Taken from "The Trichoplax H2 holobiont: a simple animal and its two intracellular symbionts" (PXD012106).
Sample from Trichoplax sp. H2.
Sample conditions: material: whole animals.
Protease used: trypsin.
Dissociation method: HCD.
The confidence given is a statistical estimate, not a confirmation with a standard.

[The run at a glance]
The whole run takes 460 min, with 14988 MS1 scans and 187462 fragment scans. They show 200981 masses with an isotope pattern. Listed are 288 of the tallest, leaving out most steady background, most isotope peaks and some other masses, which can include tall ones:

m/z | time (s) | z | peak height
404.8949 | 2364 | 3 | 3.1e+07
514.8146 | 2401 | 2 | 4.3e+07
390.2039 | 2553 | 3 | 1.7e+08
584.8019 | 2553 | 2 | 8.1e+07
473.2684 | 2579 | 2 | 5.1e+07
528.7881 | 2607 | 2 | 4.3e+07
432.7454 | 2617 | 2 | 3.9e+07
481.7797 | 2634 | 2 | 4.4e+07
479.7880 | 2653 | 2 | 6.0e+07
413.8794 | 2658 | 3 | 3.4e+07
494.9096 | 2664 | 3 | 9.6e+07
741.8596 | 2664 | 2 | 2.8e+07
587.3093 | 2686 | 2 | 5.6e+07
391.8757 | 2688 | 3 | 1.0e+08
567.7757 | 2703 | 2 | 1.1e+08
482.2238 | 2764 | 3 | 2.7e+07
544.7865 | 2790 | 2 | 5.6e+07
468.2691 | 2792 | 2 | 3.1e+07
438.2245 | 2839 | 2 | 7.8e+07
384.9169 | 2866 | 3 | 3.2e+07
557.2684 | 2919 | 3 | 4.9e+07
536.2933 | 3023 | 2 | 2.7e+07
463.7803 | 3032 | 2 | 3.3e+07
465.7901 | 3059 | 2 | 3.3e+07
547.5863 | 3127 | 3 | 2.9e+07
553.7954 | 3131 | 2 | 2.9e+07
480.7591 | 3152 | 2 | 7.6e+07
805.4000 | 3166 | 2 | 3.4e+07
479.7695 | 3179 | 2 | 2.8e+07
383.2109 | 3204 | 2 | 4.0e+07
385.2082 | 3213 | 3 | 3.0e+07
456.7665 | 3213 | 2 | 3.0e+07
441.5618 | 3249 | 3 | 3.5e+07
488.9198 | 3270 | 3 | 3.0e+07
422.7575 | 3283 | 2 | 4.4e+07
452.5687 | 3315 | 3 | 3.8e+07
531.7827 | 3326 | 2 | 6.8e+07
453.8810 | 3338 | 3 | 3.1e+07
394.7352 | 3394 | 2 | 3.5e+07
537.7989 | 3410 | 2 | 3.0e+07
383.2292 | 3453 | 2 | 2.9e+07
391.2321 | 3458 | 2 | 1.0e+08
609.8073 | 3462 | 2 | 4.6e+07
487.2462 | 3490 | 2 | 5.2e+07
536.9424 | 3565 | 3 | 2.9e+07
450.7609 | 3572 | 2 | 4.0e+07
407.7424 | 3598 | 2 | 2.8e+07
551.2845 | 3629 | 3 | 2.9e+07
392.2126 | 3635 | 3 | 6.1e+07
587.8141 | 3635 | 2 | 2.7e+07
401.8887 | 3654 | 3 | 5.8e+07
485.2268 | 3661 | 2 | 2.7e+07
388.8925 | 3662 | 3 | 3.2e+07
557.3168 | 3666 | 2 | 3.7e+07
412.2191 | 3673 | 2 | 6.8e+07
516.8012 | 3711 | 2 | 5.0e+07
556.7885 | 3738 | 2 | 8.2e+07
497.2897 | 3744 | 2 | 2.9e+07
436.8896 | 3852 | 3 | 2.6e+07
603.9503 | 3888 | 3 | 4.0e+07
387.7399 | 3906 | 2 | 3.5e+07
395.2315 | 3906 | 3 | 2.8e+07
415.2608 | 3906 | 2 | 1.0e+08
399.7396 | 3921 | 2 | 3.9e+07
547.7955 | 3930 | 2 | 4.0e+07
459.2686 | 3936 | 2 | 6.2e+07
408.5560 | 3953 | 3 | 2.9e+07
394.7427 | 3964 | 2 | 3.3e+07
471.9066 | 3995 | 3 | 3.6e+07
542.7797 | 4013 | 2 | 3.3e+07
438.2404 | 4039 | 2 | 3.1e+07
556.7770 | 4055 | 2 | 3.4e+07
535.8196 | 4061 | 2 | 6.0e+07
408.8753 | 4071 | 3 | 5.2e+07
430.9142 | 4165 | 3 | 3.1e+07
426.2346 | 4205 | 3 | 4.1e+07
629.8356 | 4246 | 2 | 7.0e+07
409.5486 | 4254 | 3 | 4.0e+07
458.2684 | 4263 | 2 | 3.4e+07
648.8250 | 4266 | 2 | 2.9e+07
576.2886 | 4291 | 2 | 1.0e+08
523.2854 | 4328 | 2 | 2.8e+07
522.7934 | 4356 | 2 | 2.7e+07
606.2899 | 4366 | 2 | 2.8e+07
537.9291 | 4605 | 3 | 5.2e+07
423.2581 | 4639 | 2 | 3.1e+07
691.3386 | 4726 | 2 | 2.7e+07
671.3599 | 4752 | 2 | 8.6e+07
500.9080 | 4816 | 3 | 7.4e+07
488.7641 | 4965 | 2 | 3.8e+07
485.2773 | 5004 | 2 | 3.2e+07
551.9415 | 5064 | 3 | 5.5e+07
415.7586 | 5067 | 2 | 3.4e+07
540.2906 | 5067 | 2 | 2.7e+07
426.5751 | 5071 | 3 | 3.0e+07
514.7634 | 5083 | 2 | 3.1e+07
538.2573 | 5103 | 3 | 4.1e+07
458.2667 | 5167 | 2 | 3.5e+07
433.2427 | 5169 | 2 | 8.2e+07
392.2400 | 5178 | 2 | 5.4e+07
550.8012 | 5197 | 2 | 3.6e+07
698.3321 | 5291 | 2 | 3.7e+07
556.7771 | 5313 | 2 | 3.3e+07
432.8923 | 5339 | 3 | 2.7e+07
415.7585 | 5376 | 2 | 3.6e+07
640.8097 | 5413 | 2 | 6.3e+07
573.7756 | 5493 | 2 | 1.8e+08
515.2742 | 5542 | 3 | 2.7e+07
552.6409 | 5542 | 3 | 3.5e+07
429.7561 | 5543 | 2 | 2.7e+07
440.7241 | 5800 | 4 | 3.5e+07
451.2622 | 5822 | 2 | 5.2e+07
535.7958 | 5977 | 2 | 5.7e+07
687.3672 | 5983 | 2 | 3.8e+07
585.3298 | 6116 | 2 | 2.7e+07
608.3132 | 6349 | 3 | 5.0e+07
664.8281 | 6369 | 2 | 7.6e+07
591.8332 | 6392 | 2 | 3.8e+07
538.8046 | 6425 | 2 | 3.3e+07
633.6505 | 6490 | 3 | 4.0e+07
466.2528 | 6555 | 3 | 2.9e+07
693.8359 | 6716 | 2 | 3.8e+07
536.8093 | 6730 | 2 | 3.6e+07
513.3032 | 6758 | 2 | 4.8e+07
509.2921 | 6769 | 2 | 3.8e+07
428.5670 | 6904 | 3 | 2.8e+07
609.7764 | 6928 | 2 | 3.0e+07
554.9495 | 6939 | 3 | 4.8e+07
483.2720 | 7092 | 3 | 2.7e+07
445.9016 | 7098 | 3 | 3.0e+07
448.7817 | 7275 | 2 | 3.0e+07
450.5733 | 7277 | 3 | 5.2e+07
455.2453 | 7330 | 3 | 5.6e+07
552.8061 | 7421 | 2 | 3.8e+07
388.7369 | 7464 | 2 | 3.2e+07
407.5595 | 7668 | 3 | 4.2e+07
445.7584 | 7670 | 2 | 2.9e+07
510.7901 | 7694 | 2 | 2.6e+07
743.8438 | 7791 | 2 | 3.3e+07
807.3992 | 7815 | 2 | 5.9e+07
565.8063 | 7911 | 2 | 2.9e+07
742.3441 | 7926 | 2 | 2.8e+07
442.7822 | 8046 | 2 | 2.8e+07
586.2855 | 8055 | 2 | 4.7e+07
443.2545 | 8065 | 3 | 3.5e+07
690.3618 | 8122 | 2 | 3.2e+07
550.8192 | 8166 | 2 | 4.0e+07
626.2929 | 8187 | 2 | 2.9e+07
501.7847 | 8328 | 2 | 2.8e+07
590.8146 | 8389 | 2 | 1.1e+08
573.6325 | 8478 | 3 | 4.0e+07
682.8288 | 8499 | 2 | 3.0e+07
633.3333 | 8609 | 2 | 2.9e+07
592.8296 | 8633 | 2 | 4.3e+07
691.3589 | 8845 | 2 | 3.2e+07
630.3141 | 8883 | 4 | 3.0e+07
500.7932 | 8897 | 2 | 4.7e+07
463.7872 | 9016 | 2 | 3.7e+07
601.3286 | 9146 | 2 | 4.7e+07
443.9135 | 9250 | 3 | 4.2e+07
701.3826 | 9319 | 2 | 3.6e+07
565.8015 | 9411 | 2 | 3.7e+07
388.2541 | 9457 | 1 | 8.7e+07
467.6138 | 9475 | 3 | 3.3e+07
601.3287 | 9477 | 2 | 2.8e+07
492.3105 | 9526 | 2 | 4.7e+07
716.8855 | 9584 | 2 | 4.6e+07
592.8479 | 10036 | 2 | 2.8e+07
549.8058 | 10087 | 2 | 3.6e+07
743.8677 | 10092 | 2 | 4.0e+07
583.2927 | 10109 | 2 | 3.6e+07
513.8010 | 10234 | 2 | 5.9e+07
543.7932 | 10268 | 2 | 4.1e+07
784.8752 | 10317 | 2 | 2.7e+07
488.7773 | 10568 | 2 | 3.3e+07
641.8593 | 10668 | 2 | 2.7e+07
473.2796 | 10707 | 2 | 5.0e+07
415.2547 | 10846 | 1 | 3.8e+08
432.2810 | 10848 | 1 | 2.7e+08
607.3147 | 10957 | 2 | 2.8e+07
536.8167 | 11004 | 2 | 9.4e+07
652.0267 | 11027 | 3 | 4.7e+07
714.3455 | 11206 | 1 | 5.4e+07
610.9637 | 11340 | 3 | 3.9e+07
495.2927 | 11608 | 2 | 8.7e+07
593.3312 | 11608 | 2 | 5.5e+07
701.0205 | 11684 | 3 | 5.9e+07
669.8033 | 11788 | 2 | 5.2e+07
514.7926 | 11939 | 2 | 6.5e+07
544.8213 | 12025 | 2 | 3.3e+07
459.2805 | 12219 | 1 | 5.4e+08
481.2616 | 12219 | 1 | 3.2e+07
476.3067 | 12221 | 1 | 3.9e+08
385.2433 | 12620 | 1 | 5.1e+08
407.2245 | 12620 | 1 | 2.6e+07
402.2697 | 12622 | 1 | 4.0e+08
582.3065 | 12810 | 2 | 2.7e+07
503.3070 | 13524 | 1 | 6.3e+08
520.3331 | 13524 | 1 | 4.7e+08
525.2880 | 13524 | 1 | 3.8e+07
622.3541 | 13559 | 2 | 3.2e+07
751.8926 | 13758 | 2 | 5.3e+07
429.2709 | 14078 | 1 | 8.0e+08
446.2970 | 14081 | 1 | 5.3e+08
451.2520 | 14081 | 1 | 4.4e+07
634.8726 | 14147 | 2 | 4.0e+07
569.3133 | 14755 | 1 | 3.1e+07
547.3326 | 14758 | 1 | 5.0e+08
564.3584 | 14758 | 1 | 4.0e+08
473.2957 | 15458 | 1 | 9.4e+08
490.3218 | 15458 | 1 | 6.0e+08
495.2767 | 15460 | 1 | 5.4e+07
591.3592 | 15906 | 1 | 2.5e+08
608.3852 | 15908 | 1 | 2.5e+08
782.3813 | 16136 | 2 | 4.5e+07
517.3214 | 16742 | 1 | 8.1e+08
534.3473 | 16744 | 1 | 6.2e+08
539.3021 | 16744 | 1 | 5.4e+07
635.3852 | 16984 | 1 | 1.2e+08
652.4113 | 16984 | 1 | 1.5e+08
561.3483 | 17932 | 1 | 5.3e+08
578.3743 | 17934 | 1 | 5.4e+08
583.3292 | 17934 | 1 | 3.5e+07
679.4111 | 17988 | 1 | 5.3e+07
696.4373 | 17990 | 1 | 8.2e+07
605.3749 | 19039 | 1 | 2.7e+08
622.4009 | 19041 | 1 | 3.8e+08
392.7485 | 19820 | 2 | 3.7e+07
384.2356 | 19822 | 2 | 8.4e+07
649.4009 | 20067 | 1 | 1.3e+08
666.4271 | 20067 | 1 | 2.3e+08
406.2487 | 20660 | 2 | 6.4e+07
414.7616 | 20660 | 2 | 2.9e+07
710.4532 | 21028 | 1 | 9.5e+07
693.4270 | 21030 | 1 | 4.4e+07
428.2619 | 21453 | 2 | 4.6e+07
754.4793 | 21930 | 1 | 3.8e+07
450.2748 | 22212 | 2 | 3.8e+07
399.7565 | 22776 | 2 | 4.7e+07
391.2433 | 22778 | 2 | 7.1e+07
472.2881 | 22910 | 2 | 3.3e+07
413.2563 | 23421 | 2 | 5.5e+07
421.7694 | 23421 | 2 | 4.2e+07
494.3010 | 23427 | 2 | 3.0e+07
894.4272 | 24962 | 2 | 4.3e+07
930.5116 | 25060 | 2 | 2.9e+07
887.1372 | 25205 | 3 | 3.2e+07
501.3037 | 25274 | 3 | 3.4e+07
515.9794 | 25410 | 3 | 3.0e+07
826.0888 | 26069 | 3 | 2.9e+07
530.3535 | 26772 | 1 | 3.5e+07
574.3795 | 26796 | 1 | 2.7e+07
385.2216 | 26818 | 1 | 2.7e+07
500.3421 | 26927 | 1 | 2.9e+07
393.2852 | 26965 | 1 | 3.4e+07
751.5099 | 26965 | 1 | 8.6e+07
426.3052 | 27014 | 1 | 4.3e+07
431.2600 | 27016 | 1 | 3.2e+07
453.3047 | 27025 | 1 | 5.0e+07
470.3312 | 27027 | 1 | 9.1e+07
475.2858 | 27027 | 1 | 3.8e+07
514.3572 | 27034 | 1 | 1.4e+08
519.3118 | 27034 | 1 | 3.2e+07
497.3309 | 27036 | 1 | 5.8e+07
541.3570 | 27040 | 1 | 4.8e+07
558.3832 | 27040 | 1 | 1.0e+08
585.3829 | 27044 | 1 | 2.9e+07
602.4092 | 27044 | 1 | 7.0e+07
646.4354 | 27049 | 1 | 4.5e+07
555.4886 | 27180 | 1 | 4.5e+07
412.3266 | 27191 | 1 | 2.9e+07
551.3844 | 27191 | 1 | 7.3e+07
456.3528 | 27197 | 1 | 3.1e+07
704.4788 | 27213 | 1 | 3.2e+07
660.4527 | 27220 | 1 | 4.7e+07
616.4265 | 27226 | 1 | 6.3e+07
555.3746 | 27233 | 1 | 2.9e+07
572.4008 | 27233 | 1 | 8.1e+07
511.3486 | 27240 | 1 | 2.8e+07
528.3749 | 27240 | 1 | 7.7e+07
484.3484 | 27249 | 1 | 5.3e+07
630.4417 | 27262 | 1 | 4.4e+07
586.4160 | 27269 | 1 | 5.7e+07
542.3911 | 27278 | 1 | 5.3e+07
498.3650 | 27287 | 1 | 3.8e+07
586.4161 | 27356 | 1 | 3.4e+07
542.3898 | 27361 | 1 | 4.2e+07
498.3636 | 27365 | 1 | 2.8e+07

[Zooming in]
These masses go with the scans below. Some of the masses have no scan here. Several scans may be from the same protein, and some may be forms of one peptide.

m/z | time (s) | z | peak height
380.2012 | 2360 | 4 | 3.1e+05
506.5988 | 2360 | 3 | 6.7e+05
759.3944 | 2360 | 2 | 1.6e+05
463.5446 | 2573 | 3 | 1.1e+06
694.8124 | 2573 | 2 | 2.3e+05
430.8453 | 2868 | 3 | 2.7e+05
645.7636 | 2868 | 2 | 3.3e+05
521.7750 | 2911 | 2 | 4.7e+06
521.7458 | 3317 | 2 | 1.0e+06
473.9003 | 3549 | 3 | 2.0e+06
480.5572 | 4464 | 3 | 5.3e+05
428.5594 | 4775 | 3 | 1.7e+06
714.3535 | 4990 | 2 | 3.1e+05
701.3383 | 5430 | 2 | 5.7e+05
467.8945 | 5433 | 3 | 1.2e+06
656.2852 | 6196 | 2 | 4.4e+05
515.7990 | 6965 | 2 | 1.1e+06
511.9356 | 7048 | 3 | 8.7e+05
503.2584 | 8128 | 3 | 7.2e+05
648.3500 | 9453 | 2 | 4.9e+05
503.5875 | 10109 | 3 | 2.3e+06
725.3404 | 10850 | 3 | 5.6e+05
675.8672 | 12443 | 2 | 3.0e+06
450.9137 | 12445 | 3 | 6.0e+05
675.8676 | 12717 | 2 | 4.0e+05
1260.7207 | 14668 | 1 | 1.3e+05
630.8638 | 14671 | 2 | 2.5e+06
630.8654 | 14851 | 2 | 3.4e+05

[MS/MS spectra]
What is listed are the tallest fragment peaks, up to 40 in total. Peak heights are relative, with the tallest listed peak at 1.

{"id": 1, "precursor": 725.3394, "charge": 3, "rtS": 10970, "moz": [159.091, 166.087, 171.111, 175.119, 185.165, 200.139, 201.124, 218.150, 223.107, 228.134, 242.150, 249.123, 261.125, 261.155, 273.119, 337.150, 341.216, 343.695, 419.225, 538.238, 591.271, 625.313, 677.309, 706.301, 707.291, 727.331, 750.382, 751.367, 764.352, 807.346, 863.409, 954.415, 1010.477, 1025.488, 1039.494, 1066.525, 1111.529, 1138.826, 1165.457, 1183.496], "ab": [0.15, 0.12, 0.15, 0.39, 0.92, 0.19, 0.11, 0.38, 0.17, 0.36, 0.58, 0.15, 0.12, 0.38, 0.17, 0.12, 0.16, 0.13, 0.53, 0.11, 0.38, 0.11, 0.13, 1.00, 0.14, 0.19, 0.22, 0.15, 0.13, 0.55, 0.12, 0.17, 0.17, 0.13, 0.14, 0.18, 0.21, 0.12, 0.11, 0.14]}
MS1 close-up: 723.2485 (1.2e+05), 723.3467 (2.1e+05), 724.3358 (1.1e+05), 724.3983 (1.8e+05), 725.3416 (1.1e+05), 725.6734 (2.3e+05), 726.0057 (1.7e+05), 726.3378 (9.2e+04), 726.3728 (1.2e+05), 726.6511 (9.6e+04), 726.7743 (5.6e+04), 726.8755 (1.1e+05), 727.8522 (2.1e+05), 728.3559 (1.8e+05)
Best hit: VIKDFM(+15.99)IQGGDFTN(+0.98)GDGTGGK
Confidence in the match: strong, 90%
Other contenders: -
Ions assigned: [(185.165, "a2+"), (242.150, "int. IQ"), (249.123, "int. FT"), (261.125, "int. M(+15.99)I"), (261.155, "y3+"), (273.119, "int. GTGG"), (419.225, "y5+"), (591.271, "y7+"), (706.301, "y8+"), (750.382, "b6+"), (807.346, "y9+"), (954.415, "y10+"), (1165.457, "y13-H2O+"), (1183.496, "y13+")]

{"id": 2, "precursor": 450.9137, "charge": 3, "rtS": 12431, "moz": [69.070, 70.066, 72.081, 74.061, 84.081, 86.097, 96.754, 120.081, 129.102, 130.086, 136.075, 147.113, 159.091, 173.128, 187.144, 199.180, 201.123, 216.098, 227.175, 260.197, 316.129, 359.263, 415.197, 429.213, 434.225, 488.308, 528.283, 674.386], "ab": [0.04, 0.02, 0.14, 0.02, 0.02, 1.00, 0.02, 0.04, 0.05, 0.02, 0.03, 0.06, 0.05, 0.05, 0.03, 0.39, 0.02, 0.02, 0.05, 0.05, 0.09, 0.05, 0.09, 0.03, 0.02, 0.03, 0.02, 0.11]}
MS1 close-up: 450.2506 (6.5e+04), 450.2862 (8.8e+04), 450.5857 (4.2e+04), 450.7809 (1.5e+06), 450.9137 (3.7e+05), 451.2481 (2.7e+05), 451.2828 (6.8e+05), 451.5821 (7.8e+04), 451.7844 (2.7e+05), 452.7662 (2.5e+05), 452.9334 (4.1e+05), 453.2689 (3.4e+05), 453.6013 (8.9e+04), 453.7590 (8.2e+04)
Best hit: TVTNFVALATGEK
Confidence in the match: strong, 90%
Other contenders: -
Ions assigned: [(72.081, "imm V"), (74.061, "y1++"), (84.081, "imm K-NH3"), (86.097, "imm L/I"), (120.081, "imm F"), (129.102, "y1-H2O+"), (130.086, "y1-NH3+"), (147.113, "y1+"), (173.128, "a2+"), (201.123, "b2+"), (216.098, "int. TN"), (434.225, "y4+")]

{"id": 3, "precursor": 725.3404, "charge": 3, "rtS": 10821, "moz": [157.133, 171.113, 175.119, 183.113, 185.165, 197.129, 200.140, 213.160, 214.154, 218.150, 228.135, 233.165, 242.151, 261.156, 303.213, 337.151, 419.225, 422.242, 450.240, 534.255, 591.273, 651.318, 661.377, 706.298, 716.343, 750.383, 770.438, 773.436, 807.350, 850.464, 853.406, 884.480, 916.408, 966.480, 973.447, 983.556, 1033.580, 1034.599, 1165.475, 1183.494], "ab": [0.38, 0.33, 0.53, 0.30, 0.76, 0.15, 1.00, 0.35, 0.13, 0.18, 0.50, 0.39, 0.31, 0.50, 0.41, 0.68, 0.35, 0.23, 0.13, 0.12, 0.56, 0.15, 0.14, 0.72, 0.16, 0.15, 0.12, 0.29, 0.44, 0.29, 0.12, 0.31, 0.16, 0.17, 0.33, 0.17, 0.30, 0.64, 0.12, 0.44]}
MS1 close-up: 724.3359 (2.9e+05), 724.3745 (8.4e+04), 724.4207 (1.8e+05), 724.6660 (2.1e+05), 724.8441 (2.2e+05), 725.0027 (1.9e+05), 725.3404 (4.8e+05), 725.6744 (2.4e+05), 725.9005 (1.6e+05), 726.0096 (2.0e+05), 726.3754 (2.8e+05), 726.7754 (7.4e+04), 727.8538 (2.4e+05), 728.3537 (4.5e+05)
The same precursor as scan 1, but 2 min earlier. Recurring here: that scan's b6+, y3+, y5+, y7+, y8+, y9+ and y13+.
Best hit: VIKDFM(+15.99)IQGGDFTN(+0.98)GDGTGGK
Confidence in the match: strong, 90%
Other contenders: -
Ions assigned: [(185.165, "a2+"), (213.160, "b2+"), (261.156, "y3+"), (419.225, "y5+"), (534.255, "y6+"), (591.273, "y7+"), (706.298, "y8+"), (750.383, "b6+"), (807.350, "y9+"), (1165.475, "y13-H2O+"), (1183.494, "y13+")]

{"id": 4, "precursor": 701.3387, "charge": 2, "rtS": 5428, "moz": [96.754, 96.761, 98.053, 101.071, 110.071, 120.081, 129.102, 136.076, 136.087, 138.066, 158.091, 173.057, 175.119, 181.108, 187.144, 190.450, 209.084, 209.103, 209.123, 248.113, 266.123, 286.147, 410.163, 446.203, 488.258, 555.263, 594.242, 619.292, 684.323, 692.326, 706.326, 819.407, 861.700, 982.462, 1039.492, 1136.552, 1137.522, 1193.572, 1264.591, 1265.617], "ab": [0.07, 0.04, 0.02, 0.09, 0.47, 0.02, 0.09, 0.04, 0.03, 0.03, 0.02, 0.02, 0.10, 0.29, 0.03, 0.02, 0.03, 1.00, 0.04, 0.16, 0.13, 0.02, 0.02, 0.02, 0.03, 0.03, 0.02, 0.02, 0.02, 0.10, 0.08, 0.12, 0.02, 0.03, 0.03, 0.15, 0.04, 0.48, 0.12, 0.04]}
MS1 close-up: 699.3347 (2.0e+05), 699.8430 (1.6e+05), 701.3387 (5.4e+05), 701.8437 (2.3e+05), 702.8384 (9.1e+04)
Best hit: HAGPGYLSMANAGR
Confidence in the match: very strong, 99%
Other contenders: -
Ions assigned: [(110.071, "imm H"), (136.076, "imm Y"), (158.091, "y1-NH3+"), (175.119, "y1+"), (181.108, "a2+"), (209.103, "b2+"), (248.113, "b3-H2O+"), (266.123, "b3+"), (286.147, "y3-NH3+"), (488.258, "y5+"), (619.292, "y6+"), (692.326, "precursor-H2O++"), (706.326, "y7+"), (819.407, "y8+"), (982.462, "y9+"), (1039.492, "y10+"), (1136.552, "y11+"), (1193.572, "y12+"), (1264.591, "y13+")]

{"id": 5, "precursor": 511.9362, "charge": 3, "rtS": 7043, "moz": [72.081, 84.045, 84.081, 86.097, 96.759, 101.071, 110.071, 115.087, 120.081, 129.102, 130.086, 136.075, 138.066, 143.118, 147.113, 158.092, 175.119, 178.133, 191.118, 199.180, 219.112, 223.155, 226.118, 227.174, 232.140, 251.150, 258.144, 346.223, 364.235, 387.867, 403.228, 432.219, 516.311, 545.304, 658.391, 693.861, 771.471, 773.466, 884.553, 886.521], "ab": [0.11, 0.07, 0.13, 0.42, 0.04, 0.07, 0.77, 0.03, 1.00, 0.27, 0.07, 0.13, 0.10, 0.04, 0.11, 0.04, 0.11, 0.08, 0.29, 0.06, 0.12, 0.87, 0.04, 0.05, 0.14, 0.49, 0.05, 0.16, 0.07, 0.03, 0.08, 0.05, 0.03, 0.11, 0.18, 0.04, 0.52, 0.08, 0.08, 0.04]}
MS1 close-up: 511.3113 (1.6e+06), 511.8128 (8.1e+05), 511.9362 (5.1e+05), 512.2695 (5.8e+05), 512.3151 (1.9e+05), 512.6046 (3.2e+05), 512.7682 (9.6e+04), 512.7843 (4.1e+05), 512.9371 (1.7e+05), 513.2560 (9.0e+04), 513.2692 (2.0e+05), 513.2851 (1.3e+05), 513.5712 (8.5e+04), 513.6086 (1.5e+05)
Best hit: FAADDKLEQIGAQK
Confidence in the match: strong, 90%
Other contenders: -
Ions assigned: [(84.045, "imm E-H2O"), (84.081, "imm K-NH3"), (86.097, "imm L/I"), (101.071, "imm Q"), (120.081, "imm F"), (129.102, "y1-H2O+"), (130.086, "y1-NH3+"), (147.113, "y1+"), (191.118, "a2+"), (219.112, "b2+"), (258.144, "y2-NH3+"), (403.228, "y4+"), (516.311, "y5+"), (693.861, "y13++")]
Probably co-isolated: HIILLAEGR [z=2] - y1+ 175.119, y2+ 232.140, b2+ 251.150, b3+ 364.235, y4+ 432.219, y5+ 545.304, y7+ 771.471, y8+ 884.553

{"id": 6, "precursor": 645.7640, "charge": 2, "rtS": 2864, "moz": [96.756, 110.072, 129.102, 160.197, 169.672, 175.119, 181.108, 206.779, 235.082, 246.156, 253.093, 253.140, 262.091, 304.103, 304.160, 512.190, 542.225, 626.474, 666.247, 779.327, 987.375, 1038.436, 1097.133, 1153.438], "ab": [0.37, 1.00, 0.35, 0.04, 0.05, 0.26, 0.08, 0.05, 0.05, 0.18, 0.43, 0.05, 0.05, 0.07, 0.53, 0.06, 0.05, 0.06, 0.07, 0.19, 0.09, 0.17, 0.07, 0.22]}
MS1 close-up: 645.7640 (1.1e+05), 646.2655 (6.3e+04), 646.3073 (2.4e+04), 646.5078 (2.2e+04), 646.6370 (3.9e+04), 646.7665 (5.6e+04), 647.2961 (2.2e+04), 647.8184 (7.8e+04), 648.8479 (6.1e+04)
Best hit: HDC(+57.02)VISC(+57.02)DER
Confidence in the match: very strong, 99%
Other contenders: -
Ions assigned: [(110.072, "imm H"), (175.119, "y1+"), (235.082, "b2-H2O+"), (253.093, "b2+"), (304.160, "y2+"), (512.190, "b4+"), (666.247, "y5+"), (779.327, "y6+"), (987.375, "b8+"), (1038.436, "y8+")]

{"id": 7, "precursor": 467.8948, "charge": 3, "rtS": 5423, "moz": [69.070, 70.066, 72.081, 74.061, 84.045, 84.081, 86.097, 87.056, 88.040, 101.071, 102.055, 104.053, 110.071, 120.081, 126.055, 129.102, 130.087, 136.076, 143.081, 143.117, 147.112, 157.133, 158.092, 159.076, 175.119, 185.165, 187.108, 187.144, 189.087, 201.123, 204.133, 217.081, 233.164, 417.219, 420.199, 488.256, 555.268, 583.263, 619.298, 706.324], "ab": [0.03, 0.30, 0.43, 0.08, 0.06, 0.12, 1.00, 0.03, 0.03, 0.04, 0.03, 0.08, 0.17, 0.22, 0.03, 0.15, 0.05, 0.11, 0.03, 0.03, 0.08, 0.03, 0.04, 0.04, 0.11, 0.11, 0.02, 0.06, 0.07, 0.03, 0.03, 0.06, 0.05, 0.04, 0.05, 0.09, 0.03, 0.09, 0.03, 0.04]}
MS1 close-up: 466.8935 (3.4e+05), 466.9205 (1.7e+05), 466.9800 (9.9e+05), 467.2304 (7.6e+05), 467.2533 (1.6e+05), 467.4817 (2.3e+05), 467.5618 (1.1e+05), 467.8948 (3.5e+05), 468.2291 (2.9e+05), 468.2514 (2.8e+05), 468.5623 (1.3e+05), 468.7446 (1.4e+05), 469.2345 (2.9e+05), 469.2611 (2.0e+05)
Same neutral mass as scan 4, in a different charge state and at about the same time. Recurring here: scan 4's y1+, y5+, y6+ and y7+.
Best hit: HAGPGYLSMANAGR
Confidence in the match: very strong, 99%
Other contenders: -
Ions assigned: [(70.066, "imm P"), (86.097, "imm L/I"), (87.056, "imm N"), (104.053, "imm M"), (110.071, "imm H"), (136.076, "imm Y"), (158.092, "y1-NH3+"), (175.119, "y1+"), (201.123, "int. LS"), (417.219, "y4+"), (420.199, "b5+"), (488.256, "y5+"), (555.268, "a6+"), (583.263, "b6+"), (619.298, "y6+"), (706.324, "y7+")]

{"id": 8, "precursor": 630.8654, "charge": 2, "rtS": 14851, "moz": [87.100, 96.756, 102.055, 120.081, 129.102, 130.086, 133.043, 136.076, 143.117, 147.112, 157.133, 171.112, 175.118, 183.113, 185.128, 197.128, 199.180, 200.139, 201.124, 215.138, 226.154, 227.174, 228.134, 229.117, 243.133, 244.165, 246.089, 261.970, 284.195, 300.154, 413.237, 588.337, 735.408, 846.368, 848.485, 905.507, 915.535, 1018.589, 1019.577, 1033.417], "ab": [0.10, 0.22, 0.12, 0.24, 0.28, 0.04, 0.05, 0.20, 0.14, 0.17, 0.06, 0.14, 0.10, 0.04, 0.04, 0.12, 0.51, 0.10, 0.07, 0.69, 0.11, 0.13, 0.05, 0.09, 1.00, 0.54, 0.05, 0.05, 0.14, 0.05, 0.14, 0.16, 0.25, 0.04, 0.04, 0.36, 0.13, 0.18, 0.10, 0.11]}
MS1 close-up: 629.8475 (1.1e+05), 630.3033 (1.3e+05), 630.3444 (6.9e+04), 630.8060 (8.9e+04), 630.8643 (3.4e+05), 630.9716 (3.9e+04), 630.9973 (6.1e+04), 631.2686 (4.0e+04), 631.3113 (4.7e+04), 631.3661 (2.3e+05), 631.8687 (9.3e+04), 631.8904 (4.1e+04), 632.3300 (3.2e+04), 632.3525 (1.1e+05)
Best hit: IEIGLFGSTVPK
Confidence in the match: very strong, 99%
Other contenders: -
Ions assigned: [(102.055, "imm E"), (120.081, "imm F"), (129.102, "y1-H2O+"), (130.086, "y1-NH3+"), (143.117, "int. IG-CO"), (147.112, "y1+"), (171.112, "int. IG"), (183.113, "int. TV-H2O"), (197.128, "int. VP"), (201.124, "int. TV"), (215.138, "a2+"), (226.154, "y2-H2O+"), (243.133, "b2+"), (244.165, "y2+"), (284.195, "int. IGL"), (300.154, "int. EIG"), (413.237, "b4+"), (588.337, "y6+"), (735.408, "y7+"), (848.485, "y8+"), (905.507, "y9+"), (1018.589, "y10+")]

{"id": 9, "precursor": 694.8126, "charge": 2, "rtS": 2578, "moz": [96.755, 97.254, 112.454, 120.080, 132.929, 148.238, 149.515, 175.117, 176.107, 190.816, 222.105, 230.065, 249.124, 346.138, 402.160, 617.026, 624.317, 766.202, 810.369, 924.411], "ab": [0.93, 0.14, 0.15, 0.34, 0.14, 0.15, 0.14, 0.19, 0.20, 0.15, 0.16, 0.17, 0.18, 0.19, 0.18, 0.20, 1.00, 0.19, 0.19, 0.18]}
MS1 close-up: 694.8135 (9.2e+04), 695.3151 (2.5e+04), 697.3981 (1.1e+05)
Best hit: FTDTNADPHSAGR
Confidence in the match: strong, 90%
Other contenders: -
Ions assigned: [(120.080, "imm F"), (175.117, "y1+"), (249.124, "b2+"), (346.138, "b3-H2O+"), (402.160, "int. DTNA"), (624.317, "y6+"), (810.369, "y8+"), (924.411, "y9+")]

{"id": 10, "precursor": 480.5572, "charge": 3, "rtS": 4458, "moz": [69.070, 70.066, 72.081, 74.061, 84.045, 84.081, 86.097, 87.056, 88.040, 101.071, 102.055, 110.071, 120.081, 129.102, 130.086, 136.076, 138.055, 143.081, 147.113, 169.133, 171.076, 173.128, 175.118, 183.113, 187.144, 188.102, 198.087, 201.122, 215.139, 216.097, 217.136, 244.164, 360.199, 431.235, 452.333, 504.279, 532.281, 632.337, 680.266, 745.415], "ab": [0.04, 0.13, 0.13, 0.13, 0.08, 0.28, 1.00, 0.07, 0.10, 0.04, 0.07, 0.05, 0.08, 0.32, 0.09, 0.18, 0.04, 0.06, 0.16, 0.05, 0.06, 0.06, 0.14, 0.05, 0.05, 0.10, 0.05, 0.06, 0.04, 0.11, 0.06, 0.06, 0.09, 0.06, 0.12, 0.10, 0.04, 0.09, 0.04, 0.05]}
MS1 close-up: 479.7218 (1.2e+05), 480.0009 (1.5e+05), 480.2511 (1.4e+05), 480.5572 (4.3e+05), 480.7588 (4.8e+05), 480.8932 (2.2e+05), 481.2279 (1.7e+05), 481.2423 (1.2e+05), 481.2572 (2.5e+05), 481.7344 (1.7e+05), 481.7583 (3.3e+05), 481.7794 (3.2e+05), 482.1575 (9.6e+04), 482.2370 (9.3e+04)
Best hit: KFC(+57.02)EDLDTAANR
Confidence in the match: strong, 90%
Other contenders: -
Ions assigned: [(74.061, "imm T"), (84.045, "imm E-H2O"), (84.081, "imm K-NH3"), (86.097, "imm L/I"), (87.056, "imm N"), (88.040, "imm D"), (102.055, "imm E"), (120.081, "imm F"), (175.118, "y1+"), (360.199, "y3+"), (431.235, "y4+"), (532.281, "y5+"), (680.266, "b5+")]

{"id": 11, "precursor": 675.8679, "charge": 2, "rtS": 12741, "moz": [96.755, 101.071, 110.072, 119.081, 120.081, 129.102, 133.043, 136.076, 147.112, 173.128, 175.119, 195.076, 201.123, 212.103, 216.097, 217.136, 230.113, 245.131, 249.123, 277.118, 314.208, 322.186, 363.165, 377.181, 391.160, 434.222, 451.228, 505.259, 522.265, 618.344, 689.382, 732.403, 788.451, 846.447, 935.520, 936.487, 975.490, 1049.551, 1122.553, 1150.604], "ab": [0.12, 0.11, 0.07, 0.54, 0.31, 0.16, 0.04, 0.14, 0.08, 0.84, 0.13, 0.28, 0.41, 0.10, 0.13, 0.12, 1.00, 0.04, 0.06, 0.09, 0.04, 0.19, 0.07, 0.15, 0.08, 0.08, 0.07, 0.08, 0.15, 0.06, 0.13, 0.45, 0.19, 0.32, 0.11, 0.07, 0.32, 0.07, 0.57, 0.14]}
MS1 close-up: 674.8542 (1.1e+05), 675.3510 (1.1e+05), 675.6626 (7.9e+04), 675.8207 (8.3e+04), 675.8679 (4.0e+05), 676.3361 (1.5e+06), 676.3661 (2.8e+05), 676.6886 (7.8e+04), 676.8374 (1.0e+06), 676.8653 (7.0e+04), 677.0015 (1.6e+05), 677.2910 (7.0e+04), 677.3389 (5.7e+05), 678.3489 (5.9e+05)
The same neutral mass as scan 2, in a different charge state, but 5 min later. The peaks in common include that scan's b2+, y1+ and y4+.
Best hit: TVTNFVALATGEK
Confidence in the match: very strong, 99%
Other contenders: -
Ions assigned: [(120.081, "imm F"), (129.102, "y1-H2O+"), (147.112, "y1+"), (173.128, "a2+"), (201.123, "b2+"), (363.165, "int. TNF"), (434.222, "y4+"), (505.259, "y5+"), (618.344, "y6+"), (689.382, "y7+"), (788.451, "y8+"), (935.520, "y9+"), (1049.551, "y10+"), (1150.604, "y11+")]
Probably co-isolated: TQFENPIAEFR [z=2] - y1+ 175.119, b2+ 230.113, y2+ 322.186, b3+ 377.181, y3+ 451.228, y4+ 522.265, y6+ 732.403, y7+ 846.447, y8+ 975.490, y9+ 1122.553

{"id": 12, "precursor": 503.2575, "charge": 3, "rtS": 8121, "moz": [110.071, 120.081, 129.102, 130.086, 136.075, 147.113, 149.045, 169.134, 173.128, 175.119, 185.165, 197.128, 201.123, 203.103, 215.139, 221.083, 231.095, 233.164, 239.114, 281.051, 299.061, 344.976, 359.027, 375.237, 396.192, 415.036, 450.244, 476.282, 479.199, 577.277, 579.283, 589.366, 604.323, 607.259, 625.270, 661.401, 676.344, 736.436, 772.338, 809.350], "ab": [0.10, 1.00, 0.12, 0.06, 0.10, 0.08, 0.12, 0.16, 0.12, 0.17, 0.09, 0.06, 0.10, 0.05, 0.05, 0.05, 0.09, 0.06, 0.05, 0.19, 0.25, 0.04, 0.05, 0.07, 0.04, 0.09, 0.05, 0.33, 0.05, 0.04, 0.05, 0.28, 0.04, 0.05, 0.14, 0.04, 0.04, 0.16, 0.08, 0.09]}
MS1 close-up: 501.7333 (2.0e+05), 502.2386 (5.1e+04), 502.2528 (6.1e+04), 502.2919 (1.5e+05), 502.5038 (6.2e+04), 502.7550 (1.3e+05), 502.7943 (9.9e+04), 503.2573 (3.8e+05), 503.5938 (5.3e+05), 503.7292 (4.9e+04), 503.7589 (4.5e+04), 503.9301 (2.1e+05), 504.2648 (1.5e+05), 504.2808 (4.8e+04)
Best hit: HTNGSQFFITTVR
Confidence in the match: very strong, 99%
Other contenders: -
Ions assigned: [(110.071, "imm H"), (120.081, "imm F"), (173.128, "int. TV-CO"), (175.119, "y1+"), (197.128, "int. IT-H2O"), (201.123, "int. TV"), (203.103, "int. TT"), (215.139, "int. IT"), (239.114, "b2+"), (375.237, "y3+"), (476.282, "y4+"), (479.199, "b5-H2O+"), (589.366, "y5+"), (607.259, "b6-H2O+"), (625.270, "b6+"), (736.436, "y6+"), (772.338, "b7+")]

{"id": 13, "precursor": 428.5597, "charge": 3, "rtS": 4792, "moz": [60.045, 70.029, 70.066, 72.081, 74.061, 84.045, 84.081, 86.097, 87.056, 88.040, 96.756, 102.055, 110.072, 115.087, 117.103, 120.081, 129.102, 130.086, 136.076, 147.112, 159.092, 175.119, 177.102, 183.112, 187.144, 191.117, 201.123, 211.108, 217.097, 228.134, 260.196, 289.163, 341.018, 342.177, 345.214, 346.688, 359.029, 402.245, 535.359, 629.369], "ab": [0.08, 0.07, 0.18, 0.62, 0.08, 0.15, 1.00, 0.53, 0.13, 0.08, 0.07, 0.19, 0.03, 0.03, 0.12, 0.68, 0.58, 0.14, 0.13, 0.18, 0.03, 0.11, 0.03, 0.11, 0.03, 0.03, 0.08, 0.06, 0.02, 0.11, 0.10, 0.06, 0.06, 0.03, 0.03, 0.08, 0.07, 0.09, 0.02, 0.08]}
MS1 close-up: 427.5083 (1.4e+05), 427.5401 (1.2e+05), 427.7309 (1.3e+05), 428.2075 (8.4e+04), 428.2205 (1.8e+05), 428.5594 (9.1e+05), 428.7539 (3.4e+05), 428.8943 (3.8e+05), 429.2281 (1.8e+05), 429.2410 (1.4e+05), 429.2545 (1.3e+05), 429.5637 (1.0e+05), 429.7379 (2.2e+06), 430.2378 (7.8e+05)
Best hit: KFDDENFKLK
Confidence in the match: strong, 90%
Other contenders: -
Ions assigned: [(74.061, "y1++"), (84.045, "imm E-H2O"), (84.081, "imm K-NH3"), (86.097, "imm L/I"), (87.056, "imm N"), (88.040, "imm D"), (102.055, "imm E"), (120.081, "imm F"), (129.102, "y1-H2O+"), (130.086, "y1-NH3+"), (147.112, "y1+"), (260.196, "y2+"), (535.359, "y4+")]

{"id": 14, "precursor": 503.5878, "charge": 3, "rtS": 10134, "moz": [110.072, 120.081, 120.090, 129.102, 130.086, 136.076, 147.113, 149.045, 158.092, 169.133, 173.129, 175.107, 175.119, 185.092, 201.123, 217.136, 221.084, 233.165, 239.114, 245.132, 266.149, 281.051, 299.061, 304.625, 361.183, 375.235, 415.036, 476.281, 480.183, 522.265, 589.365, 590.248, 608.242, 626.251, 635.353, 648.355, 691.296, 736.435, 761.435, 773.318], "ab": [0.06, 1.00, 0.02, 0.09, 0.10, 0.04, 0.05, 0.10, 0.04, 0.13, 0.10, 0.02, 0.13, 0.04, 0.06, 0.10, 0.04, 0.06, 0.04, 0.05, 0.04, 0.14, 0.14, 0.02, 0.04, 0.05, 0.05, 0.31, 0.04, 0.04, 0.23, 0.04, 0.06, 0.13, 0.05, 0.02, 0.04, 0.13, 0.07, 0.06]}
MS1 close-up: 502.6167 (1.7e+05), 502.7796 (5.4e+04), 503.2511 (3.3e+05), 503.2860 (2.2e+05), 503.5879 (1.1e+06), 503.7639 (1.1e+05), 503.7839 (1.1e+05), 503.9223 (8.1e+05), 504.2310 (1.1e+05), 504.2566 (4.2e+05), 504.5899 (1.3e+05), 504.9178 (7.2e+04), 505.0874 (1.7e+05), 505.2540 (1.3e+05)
Relative to scan 12, this peptide measures about 0.99 Da heavier. Recurring here: that scan's b2+, y1+, y3+, y4+, y5+ and y6+. Shifted by that mass: that scan's b6+ to 626.251, b7+ to 773.318.
Best hit: HTN(+0.98)GSQFFITTVR
Confidence in the match: strong, 95%
Other contenders: -
Ions assigned: [(110.072, "imm H"), (120.081, "imm F"), (158.092, "y1-NH3+"), (173.129, "int. TV-CO"), (175.119, "y1+"), (201.123, "int. TV"), (239.114, "b2+"), (304.625, "b6-H2O++"), (375.235, "y3+"), (476.281, "y4+"), (480.183, "b5-H2O+"), (589.365, "y5+"), (608.242, "b6-H2O+"), (626.251, "b6+"), (736.435, "y6+"), (773.318, "b7+")]

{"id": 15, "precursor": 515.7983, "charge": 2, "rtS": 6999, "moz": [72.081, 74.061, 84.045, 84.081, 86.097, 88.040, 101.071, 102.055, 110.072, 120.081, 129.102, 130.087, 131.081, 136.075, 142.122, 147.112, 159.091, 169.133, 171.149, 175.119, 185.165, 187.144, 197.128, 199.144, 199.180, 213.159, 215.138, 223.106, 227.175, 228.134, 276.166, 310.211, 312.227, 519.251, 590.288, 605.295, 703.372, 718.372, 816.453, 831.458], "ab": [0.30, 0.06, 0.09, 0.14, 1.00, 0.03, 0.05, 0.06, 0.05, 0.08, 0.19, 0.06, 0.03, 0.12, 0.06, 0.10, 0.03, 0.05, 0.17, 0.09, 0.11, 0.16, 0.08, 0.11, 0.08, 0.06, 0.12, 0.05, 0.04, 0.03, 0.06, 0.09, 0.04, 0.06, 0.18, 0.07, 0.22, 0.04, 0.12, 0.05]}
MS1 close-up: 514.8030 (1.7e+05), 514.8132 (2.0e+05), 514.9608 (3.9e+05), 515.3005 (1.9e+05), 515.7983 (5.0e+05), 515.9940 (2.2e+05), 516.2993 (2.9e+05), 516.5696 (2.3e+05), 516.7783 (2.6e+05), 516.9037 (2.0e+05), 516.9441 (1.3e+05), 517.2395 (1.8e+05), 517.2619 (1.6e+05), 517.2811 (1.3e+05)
Best hit: LTILANETR
Confidence in the match: very strong, 99%
Other contenders: -
Ions assigned: [(74.061, "imm T"), (84.045, "imm E-H2O"), (86.097, "imm L/I"), (102.055, "imm E"), (175.119, "y1+"), (187.144, "a2+"), (197.128, "b2-H2O+"), (199.180, "int. IL-CO"), (215.138, "b2+"), (227.175, "int. IL"), (276.166, "y2+"), (310.211, "b3-H2O+"), (519.251, "y4+"), (590.288, "y5+"), (703.372, "y6+"), (816.453, "y7+")]

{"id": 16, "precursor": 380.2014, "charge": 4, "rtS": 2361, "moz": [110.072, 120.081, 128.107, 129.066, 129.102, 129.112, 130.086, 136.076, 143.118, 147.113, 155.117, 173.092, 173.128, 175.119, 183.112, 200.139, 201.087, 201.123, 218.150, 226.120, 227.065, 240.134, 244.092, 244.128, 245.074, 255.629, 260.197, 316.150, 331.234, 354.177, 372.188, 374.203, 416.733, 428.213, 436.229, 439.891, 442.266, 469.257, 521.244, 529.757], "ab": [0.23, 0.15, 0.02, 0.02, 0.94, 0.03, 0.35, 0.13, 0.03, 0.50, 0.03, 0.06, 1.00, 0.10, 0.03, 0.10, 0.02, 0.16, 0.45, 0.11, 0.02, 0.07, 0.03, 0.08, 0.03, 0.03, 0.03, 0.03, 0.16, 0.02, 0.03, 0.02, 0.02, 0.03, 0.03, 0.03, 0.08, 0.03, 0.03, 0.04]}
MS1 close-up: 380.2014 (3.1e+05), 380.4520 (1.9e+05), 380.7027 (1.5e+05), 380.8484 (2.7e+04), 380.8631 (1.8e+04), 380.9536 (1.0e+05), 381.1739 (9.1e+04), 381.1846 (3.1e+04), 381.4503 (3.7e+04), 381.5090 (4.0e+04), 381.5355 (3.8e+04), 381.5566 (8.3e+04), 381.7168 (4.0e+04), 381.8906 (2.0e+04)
Best hit: SLDKQKDQDEIAK
Confidence in the match: very strong, 99%
Other contenders: -
Ions assigned: [(129.102, "y1-H2O+"), (130.086, "y1-NH3+"), (147.113, "y1+"), (173.128, "a2+"), (183.112, "b2-H2O+"), (200.139, "y2-H2O+"), (201.123, "b2+"), (218.150, "y2+"), (227.065, "int. DE-H2O"), (244.092, "int. DQ"), (244.128, "int. DK"), (245.074, "int. DE"), (316.150, "b3+"), (331.234, "y3+"), (372.188, "int. DKQ"), (439.891, "y11+++"), (442.266, "y4-H2O+"), (521.244, "b9-NH3++"), (529.757, "b9++")]

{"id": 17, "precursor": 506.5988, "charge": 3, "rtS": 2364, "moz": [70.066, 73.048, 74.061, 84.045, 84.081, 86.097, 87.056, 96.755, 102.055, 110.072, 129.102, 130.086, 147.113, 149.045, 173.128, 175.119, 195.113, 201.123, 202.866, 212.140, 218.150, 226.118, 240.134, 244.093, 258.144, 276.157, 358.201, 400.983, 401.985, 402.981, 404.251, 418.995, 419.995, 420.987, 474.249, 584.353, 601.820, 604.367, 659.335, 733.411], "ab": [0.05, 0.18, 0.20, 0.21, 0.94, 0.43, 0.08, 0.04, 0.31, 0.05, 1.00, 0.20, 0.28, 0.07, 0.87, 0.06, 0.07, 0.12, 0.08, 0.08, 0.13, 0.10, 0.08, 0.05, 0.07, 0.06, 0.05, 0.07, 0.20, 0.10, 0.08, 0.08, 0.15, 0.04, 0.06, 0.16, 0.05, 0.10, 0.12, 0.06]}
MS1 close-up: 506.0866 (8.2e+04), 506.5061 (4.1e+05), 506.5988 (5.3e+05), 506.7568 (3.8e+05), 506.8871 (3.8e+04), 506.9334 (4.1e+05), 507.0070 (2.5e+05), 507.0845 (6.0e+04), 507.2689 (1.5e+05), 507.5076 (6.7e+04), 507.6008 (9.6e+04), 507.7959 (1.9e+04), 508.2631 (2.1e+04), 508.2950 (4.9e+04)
The same neutral mass as scan 16, at another charge and at about the same time. The peaks in common include that scan's b2+, y1+ and y2+.
Best hit: SLDKQKDQDEIAK
Confidence in the match: strong, 90%
Other contenders: -
Ions assigned: [(74.061, "y1++"), (84.045, "imm E-H2O"), (84.081, "imm K-NH3"), (86.097, "imm L/I"), (102.055, "imm E"), (129.102, "y1-H2O+"), (130.086, "y1-NH3+"), (147.113, "y1+"), (173.128, "a2+"), (201.123, "b2+"), (218.150, "y2+"), (601.820, "y10++"), (659.335, "y11++")]

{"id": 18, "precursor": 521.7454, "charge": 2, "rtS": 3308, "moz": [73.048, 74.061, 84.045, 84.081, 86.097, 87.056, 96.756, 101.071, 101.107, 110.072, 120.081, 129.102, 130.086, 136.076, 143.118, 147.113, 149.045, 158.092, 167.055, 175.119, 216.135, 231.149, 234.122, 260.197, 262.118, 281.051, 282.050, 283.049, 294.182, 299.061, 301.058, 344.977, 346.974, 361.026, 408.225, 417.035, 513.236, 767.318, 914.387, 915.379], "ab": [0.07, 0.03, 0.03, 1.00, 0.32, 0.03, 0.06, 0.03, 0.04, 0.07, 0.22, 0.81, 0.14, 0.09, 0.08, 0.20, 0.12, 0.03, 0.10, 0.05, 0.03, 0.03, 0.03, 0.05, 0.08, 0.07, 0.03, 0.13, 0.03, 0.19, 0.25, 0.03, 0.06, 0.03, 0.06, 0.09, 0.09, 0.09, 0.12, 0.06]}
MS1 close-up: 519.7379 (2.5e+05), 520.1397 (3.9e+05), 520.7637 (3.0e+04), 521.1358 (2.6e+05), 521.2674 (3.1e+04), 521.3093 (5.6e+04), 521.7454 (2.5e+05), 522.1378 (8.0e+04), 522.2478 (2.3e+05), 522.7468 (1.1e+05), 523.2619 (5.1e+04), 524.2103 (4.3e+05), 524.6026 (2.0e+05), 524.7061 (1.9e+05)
Best hit: KFDDENFK
Confidence in the match: very strong, 99%
Other contenders: -
Ions assigned: [(84.045, "imm E-H2O"), (84.081, "imm K-NH3"), (87.056, "imm N"), (101.107, "a1+"), (120.081, "imm F"), (129.102, "y1-H2O+"), (130.086, "y1-NH3+"), (147.113, "y1+"), (294.182, "y2+"), (408.225, "y3+"), (513.236, "precursor-NH3++"), (767.318, "y6+"), (914.387, "y7+")]

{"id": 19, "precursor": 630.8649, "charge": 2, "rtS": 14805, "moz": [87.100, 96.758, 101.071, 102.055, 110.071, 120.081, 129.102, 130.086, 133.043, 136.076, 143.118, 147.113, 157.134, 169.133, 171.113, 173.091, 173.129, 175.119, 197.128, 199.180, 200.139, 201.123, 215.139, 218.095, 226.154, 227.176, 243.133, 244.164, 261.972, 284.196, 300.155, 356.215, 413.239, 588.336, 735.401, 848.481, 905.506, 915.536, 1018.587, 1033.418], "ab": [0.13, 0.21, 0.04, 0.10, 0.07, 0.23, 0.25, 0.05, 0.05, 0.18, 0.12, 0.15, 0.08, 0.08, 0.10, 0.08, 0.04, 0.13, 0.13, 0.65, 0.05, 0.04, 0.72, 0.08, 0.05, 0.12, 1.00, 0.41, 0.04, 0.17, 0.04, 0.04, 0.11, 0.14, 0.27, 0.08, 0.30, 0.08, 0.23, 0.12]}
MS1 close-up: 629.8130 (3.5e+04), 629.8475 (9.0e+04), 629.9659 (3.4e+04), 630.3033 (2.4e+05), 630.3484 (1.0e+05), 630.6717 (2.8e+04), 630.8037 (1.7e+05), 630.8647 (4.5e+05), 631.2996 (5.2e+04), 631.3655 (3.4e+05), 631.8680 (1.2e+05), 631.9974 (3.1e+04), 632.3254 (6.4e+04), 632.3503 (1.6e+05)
The same precursor as scan 8. Shared peaks include scan 8's b4+, y1+, y2+, y6+, y7+, y8+, y9+ and y10+.
Best hit: IEIGLFGSTVPK
Confidence in the match: very strong, 99%
Other contenders: -
Ions assigned: [(102.055, "imm E"), (120.081, "imm F"), (129.102, "y1-H2O+"), (130.086, "y1-NH3+"), (143.118, "int. IG-CO"), (147.113, "y1+"), (169.133, "int. VP-CO"), (171.113, "int. IG"), (173.129, "int. TV-CO"), (197.128, "int. VP"), (201.123, "int. TV"), (215.139, "a2+"), (226.154, "y2-H2O+"), (243.133, "b2+"), (244.164, "y2+"), (284.196, "int. IGL"), (300.155, "int. EIG"), (356.215, "b3+"), (413.239, "b4+"), (588.336, "y6+"), (735.401, "y7+"), (848.481, "y8+"), (905.506, "y9+"), (1018.587, "y10+")]

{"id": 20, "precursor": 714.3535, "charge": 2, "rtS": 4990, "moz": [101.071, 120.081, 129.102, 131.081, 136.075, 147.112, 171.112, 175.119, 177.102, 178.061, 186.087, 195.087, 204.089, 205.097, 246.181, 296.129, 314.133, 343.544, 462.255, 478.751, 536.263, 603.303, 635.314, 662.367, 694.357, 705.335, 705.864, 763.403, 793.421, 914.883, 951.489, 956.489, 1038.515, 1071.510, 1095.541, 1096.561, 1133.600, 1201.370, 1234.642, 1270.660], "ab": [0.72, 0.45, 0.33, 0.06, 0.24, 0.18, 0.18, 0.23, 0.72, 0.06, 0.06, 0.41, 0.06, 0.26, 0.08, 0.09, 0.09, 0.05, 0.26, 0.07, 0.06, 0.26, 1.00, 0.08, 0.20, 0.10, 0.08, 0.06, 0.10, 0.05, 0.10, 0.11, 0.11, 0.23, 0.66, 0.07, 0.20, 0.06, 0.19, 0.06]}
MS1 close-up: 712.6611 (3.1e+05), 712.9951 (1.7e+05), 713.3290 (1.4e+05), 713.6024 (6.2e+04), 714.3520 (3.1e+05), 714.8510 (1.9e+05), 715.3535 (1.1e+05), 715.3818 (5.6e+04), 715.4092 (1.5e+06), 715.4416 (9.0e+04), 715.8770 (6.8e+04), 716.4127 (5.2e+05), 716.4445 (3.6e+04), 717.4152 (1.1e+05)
Best hit: GFQGSSTTTVSEVK
Confidence in the match: very strong, 99%
Other contenders: -
Ions assigned: [(101.071, "imm Q"), (120.081, "imm F"), (129.102, "y1-H2O+"), (147.112, "y1+"), (177.102, "a2+"), (205.097, "b2+"), (246.181, "y2+"), (462.255, "y4+"), (603.303, "y12-H2O++"), (662.367, "y6+"), (705.335, "precursor-H2O++"), (763.403, "y7+"), (951.489, "y9+"), (1038.515, "y10+"), (1095.541, "y11+")]

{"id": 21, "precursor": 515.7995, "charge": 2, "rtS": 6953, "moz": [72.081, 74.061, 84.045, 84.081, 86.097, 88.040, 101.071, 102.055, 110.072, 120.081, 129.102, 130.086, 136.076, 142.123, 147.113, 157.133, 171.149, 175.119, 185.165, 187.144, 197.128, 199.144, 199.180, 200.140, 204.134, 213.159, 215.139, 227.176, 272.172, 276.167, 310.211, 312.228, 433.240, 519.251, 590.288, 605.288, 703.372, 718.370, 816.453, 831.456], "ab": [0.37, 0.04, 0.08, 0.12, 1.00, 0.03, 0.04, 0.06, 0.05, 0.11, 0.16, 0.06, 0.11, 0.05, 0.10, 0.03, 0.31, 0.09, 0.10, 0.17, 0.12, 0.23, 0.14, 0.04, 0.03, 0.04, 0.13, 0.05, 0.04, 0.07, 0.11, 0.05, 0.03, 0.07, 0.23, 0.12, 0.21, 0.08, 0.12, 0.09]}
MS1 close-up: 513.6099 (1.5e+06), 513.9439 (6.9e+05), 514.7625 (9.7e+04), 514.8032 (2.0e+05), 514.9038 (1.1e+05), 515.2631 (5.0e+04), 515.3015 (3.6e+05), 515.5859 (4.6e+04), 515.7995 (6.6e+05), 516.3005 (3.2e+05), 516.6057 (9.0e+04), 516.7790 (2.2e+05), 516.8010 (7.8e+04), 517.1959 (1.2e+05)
Same precursor as scan 15. Shared peaks include that scan's b2+, y1+, y2+, y4+, y5+, y6+ and y7+.
Best hit: LTILANETR
Confidence in the match: very strong, 99%
Other contenders: -
Ions assigned: [(74.061, "imm T"), (84.045, "imm E-H2O"), (86.097, "imm L/I"), (102.055, "imm E"), (175.119, "y1+"), (187.144, "a2+"), (197.128, "b2-H2O+"), (199.180, "int. IL-CO"), (215.139, "b2+"), (227.176, "int. IL"), (276.167, "y2+"), (310.211, "b3-H2O+"), (519.251, "y4+"), (590.288, "y5+"), (703.372, "y6+"), (816.453, "y7+")]

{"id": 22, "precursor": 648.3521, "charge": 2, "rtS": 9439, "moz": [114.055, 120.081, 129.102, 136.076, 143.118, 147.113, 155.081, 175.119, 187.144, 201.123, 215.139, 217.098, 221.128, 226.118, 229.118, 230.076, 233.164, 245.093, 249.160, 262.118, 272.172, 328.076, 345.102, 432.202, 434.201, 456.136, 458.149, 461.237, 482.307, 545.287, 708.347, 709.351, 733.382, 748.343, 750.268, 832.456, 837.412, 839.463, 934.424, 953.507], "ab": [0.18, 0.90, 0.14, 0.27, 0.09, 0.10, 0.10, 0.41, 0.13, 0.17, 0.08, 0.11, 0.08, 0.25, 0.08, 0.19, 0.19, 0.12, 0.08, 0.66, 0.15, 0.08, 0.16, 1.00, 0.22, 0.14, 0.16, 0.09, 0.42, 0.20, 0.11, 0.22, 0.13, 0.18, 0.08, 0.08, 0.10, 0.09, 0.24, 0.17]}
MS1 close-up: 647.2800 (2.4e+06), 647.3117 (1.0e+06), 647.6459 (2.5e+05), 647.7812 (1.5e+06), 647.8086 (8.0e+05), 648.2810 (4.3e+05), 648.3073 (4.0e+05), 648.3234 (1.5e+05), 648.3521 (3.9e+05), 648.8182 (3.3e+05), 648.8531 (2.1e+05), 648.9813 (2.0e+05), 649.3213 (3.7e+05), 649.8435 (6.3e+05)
Best hit: ATAVNDELPPLR
Confidence in the match: strong, 90%
Other contenders: -
Ions assigned: [(155.081, "b2-H2O+"), (175.119, "y1+"), (226.118, "b3-H2O+"), (482.307, "y4+"), (839.463, "y7+"), (953.507, "y8+")]

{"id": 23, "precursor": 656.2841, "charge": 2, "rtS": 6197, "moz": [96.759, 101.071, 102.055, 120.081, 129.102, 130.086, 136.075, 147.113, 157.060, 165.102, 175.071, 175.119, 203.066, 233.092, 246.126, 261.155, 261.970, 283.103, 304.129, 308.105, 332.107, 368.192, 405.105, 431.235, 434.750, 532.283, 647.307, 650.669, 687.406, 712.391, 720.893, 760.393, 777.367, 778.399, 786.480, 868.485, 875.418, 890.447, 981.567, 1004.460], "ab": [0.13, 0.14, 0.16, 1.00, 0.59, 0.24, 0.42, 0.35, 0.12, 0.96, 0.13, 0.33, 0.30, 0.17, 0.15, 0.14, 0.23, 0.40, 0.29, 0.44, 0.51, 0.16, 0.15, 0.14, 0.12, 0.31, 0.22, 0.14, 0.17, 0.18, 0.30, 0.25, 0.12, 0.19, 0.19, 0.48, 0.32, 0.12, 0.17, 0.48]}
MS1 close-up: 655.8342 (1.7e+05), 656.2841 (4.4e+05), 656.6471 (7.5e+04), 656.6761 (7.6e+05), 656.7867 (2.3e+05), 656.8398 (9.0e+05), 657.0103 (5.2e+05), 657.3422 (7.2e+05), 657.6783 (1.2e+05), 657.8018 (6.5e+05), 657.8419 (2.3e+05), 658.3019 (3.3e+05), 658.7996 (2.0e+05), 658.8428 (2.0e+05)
Against scan 10, the neutral mass is about 128.10 Da lighter. The peaks in common include that scan's y1+, y4+ and y5+.
Best hit: FC(+57.02)EDLDTAANR
Confidence in the match: very strong, 99%
Other contenders: -
Ions assigned: [(102.055, "imm E"), (120.081, "imm F"), (175.119, "y1+"), (308.105, "b2+"), (405.105, "int. C(+57.02)ED"), (431.235, "y4+"), (532.283, "y5+"), (647.307, "y6+"), (760.393, "y7+"), (875.418, "y8+"), (1004.460, "y9+")]

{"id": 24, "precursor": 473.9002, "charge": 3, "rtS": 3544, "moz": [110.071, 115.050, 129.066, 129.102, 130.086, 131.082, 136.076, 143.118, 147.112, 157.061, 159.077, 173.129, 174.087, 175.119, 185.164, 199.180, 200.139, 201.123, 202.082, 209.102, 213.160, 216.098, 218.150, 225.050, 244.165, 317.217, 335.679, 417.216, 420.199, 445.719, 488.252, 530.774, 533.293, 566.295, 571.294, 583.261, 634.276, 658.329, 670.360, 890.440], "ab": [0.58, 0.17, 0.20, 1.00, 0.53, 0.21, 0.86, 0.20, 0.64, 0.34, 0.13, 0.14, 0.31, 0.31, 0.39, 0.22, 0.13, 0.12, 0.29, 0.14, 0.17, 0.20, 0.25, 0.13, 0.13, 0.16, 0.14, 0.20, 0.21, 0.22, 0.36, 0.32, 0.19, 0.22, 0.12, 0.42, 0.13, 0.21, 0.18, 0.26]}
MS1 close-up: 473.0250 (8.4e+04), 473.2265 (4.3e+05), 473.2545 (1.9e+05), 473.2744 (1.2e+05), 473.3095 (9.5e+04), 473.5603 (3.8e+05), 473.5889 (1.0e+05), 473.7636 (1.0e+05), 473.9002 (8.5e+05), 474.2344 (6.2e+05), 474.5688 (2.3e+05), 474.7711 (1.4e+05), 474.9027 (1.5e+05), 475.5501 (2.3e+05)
Best hit: HAGPGYLSM(+15.99)ANAGR isolated at M+2
Confidence in the match: weak, 60%
Other contenders: -
Ions assigned: [(110.071, "imm H"), (136.076, "imm Y"), (175.119, "y1+"), (209.102, "b2+"), (417.216, "y4+"), (420.199, "b5+"), (488.252, "y5+"), (571.294, "y6-CH4SO+"), (583.261, "b6+"), (658.329, "y7-CH4SO+")]

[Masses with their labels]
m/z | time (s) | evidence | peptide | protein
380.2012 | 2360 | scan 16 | SLDKQKDQDEIAK | Meiosis-specific nuclear structural protein 1 (B3RU35)
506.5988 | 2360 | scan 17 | SLDKQKDQDEIAK | Meiosis-specific nuclear structural protein 1 (B3RU35)
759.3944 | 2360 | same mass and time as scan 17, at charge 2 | SLDKQKDQDEIAK | Meiosis-specific nuclear structural protein 1 (B3RU35)
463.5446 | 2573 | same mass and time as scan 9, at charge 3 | FTDTNADPHSAGR | Fatty acid desaturase domain-containing protein (B3SCI4)
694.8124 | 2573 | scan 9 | FTDTNADPHSAGR | Fatty acid desaturase domain-containing protein (B3SCI4)
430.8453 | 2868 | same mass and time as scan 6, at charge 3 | HDC(+57.02)VISC(+57.02)DER | RNA polymerase II subunit A C-terminal domain phosphatase SSU72 (B3S0A9)
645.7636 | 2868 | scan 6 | HDC(+57.02)VISC(+57.02)DER | RNA polymerase II subunit A C-terminal domain phosphatase SSU72 (B3S0A9)
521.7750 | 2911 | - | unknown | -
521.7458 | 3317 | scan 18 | KFDDENFK | Peptidyl-prolyl cis-trans isomerase (B3RS46)
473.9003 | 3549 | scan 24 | HAGPGYLSM(+15.99)ANAGR isolated at M+2 (uncertain) | Peptidyl-prolyl cis-trans isomerase (B3RS46), if the peptide is right
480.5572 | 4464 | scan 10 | KFC(+57.02)EDLDTAANR | Uncharacterized protein (B3S665)
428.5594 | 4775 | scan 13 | KFDDENFKLK | Peptidyl-prolyl cis-trans isomerase (B3RS46)
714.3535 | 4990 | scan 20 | GFQGSSTTTVSEVK | Fatty acid desaturase domain-containing protein (B3SCI4)
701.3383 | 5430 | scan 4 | HAGPGYLSMANAGR | Peptidyl-prolyl cis-trans isomerase (B3RS46)
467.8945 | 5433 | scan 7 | HAGPGYLSMANAGR | Peptidyl-prolyl cis-trans isomerase (B3RS46)
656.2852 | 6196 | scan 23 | FC(+57.02)EDLDTAANR | Uncharacterized protein (B3S665)
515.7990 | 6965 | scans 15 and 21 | LTILANETR | Uncharacterized protein (B3S665)
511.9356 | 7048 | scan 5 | FAADDKLEQIGAQK | Meiosis-specific nuclear structural protein 1 (B3RU35)
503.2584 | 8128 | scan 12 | HTNGSQFFITTVR | Peptidyl-prolyl cis-trans isomerase (B3RS46)
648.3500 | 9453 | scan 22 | ATAVNDELPPLR | Fatty acid desaturase domain-containing protein (B3SCI4)
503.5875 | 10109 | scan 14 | HTN(+0.98)GSQFFITTVR | Peptidyl-prolyl cis-trans isomerase (B3RS46)
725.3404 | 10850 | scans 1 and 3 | VIKDFM(+15.99)IQGGDFTN(+0.98)GDGTGGK | Peptidyl-prolyl cis-trans isomerase (B3RS46)
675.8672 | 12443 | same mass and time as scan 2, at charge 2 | TVTNFVALATGEK | Peptidyl-prolyl cis-trans isomerase (B3RS46)
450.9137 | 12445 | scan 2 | TVTNFVALATGEK | Peptidyl-prolyl cis-trans isomerase (B3RS46)
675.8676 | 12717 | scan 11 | TVTNFVALATGEK | Peptidyl-prolyl cis-trans isomerase (B3RS46)
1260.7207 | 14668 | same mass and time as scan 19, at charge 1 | IEIGLFGSTVPK | Peptidyl-prolyl cis-trans isomerase (B3RS46)
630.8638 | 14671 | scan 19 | IEIGLFGSTVPK | Peptidyl-prolyl cis-trans isomerase (B3RS46)
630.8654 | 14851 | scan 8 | IEIGLFGSTVPK | Peptidyl-prolyl cis-trans isomerase (B3RS46)

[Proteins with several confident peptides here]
- Scans 1, 2, 3, 4, 7, 8, 11, 12, 13, 14, 18 and 19: 7 peptides of Peptidyl-prolyl cis-trans isomerase (TRIADDRAFT_37364, B3RS46, Trichoplax adhaerens). These scans cover residues 46-70, 82-102 and 108-144 of its 202 residues. Scan 24 may belong here too.
- Scans 5, 16 and 17: 2 peptides of Meiosis-specific nuclear structural protein 1 (TRIADDRAFT_24298, B3RU35, Trichoplax adhaerens). These scans cover residues 132-144 and 367-380 of its 483 residues.
- Scans 9, 20 and 22: 3 peptides of Fatty acid desaturase domain-containing protein (TRIADDRAFT_51148, B3SCI4, Trichoplax adhaerens). These scans cover residues 2-15, 18-29 and 124-136 of its 318 residues.
- Scans 10, 15, 21 and 23: 3 peptides of Uncharacterized protein (TRIADDRAFT_59691, B3S665, Trichoplax adhaerens). These scans cover residues 23-31 and 74-85 of its 377 residues.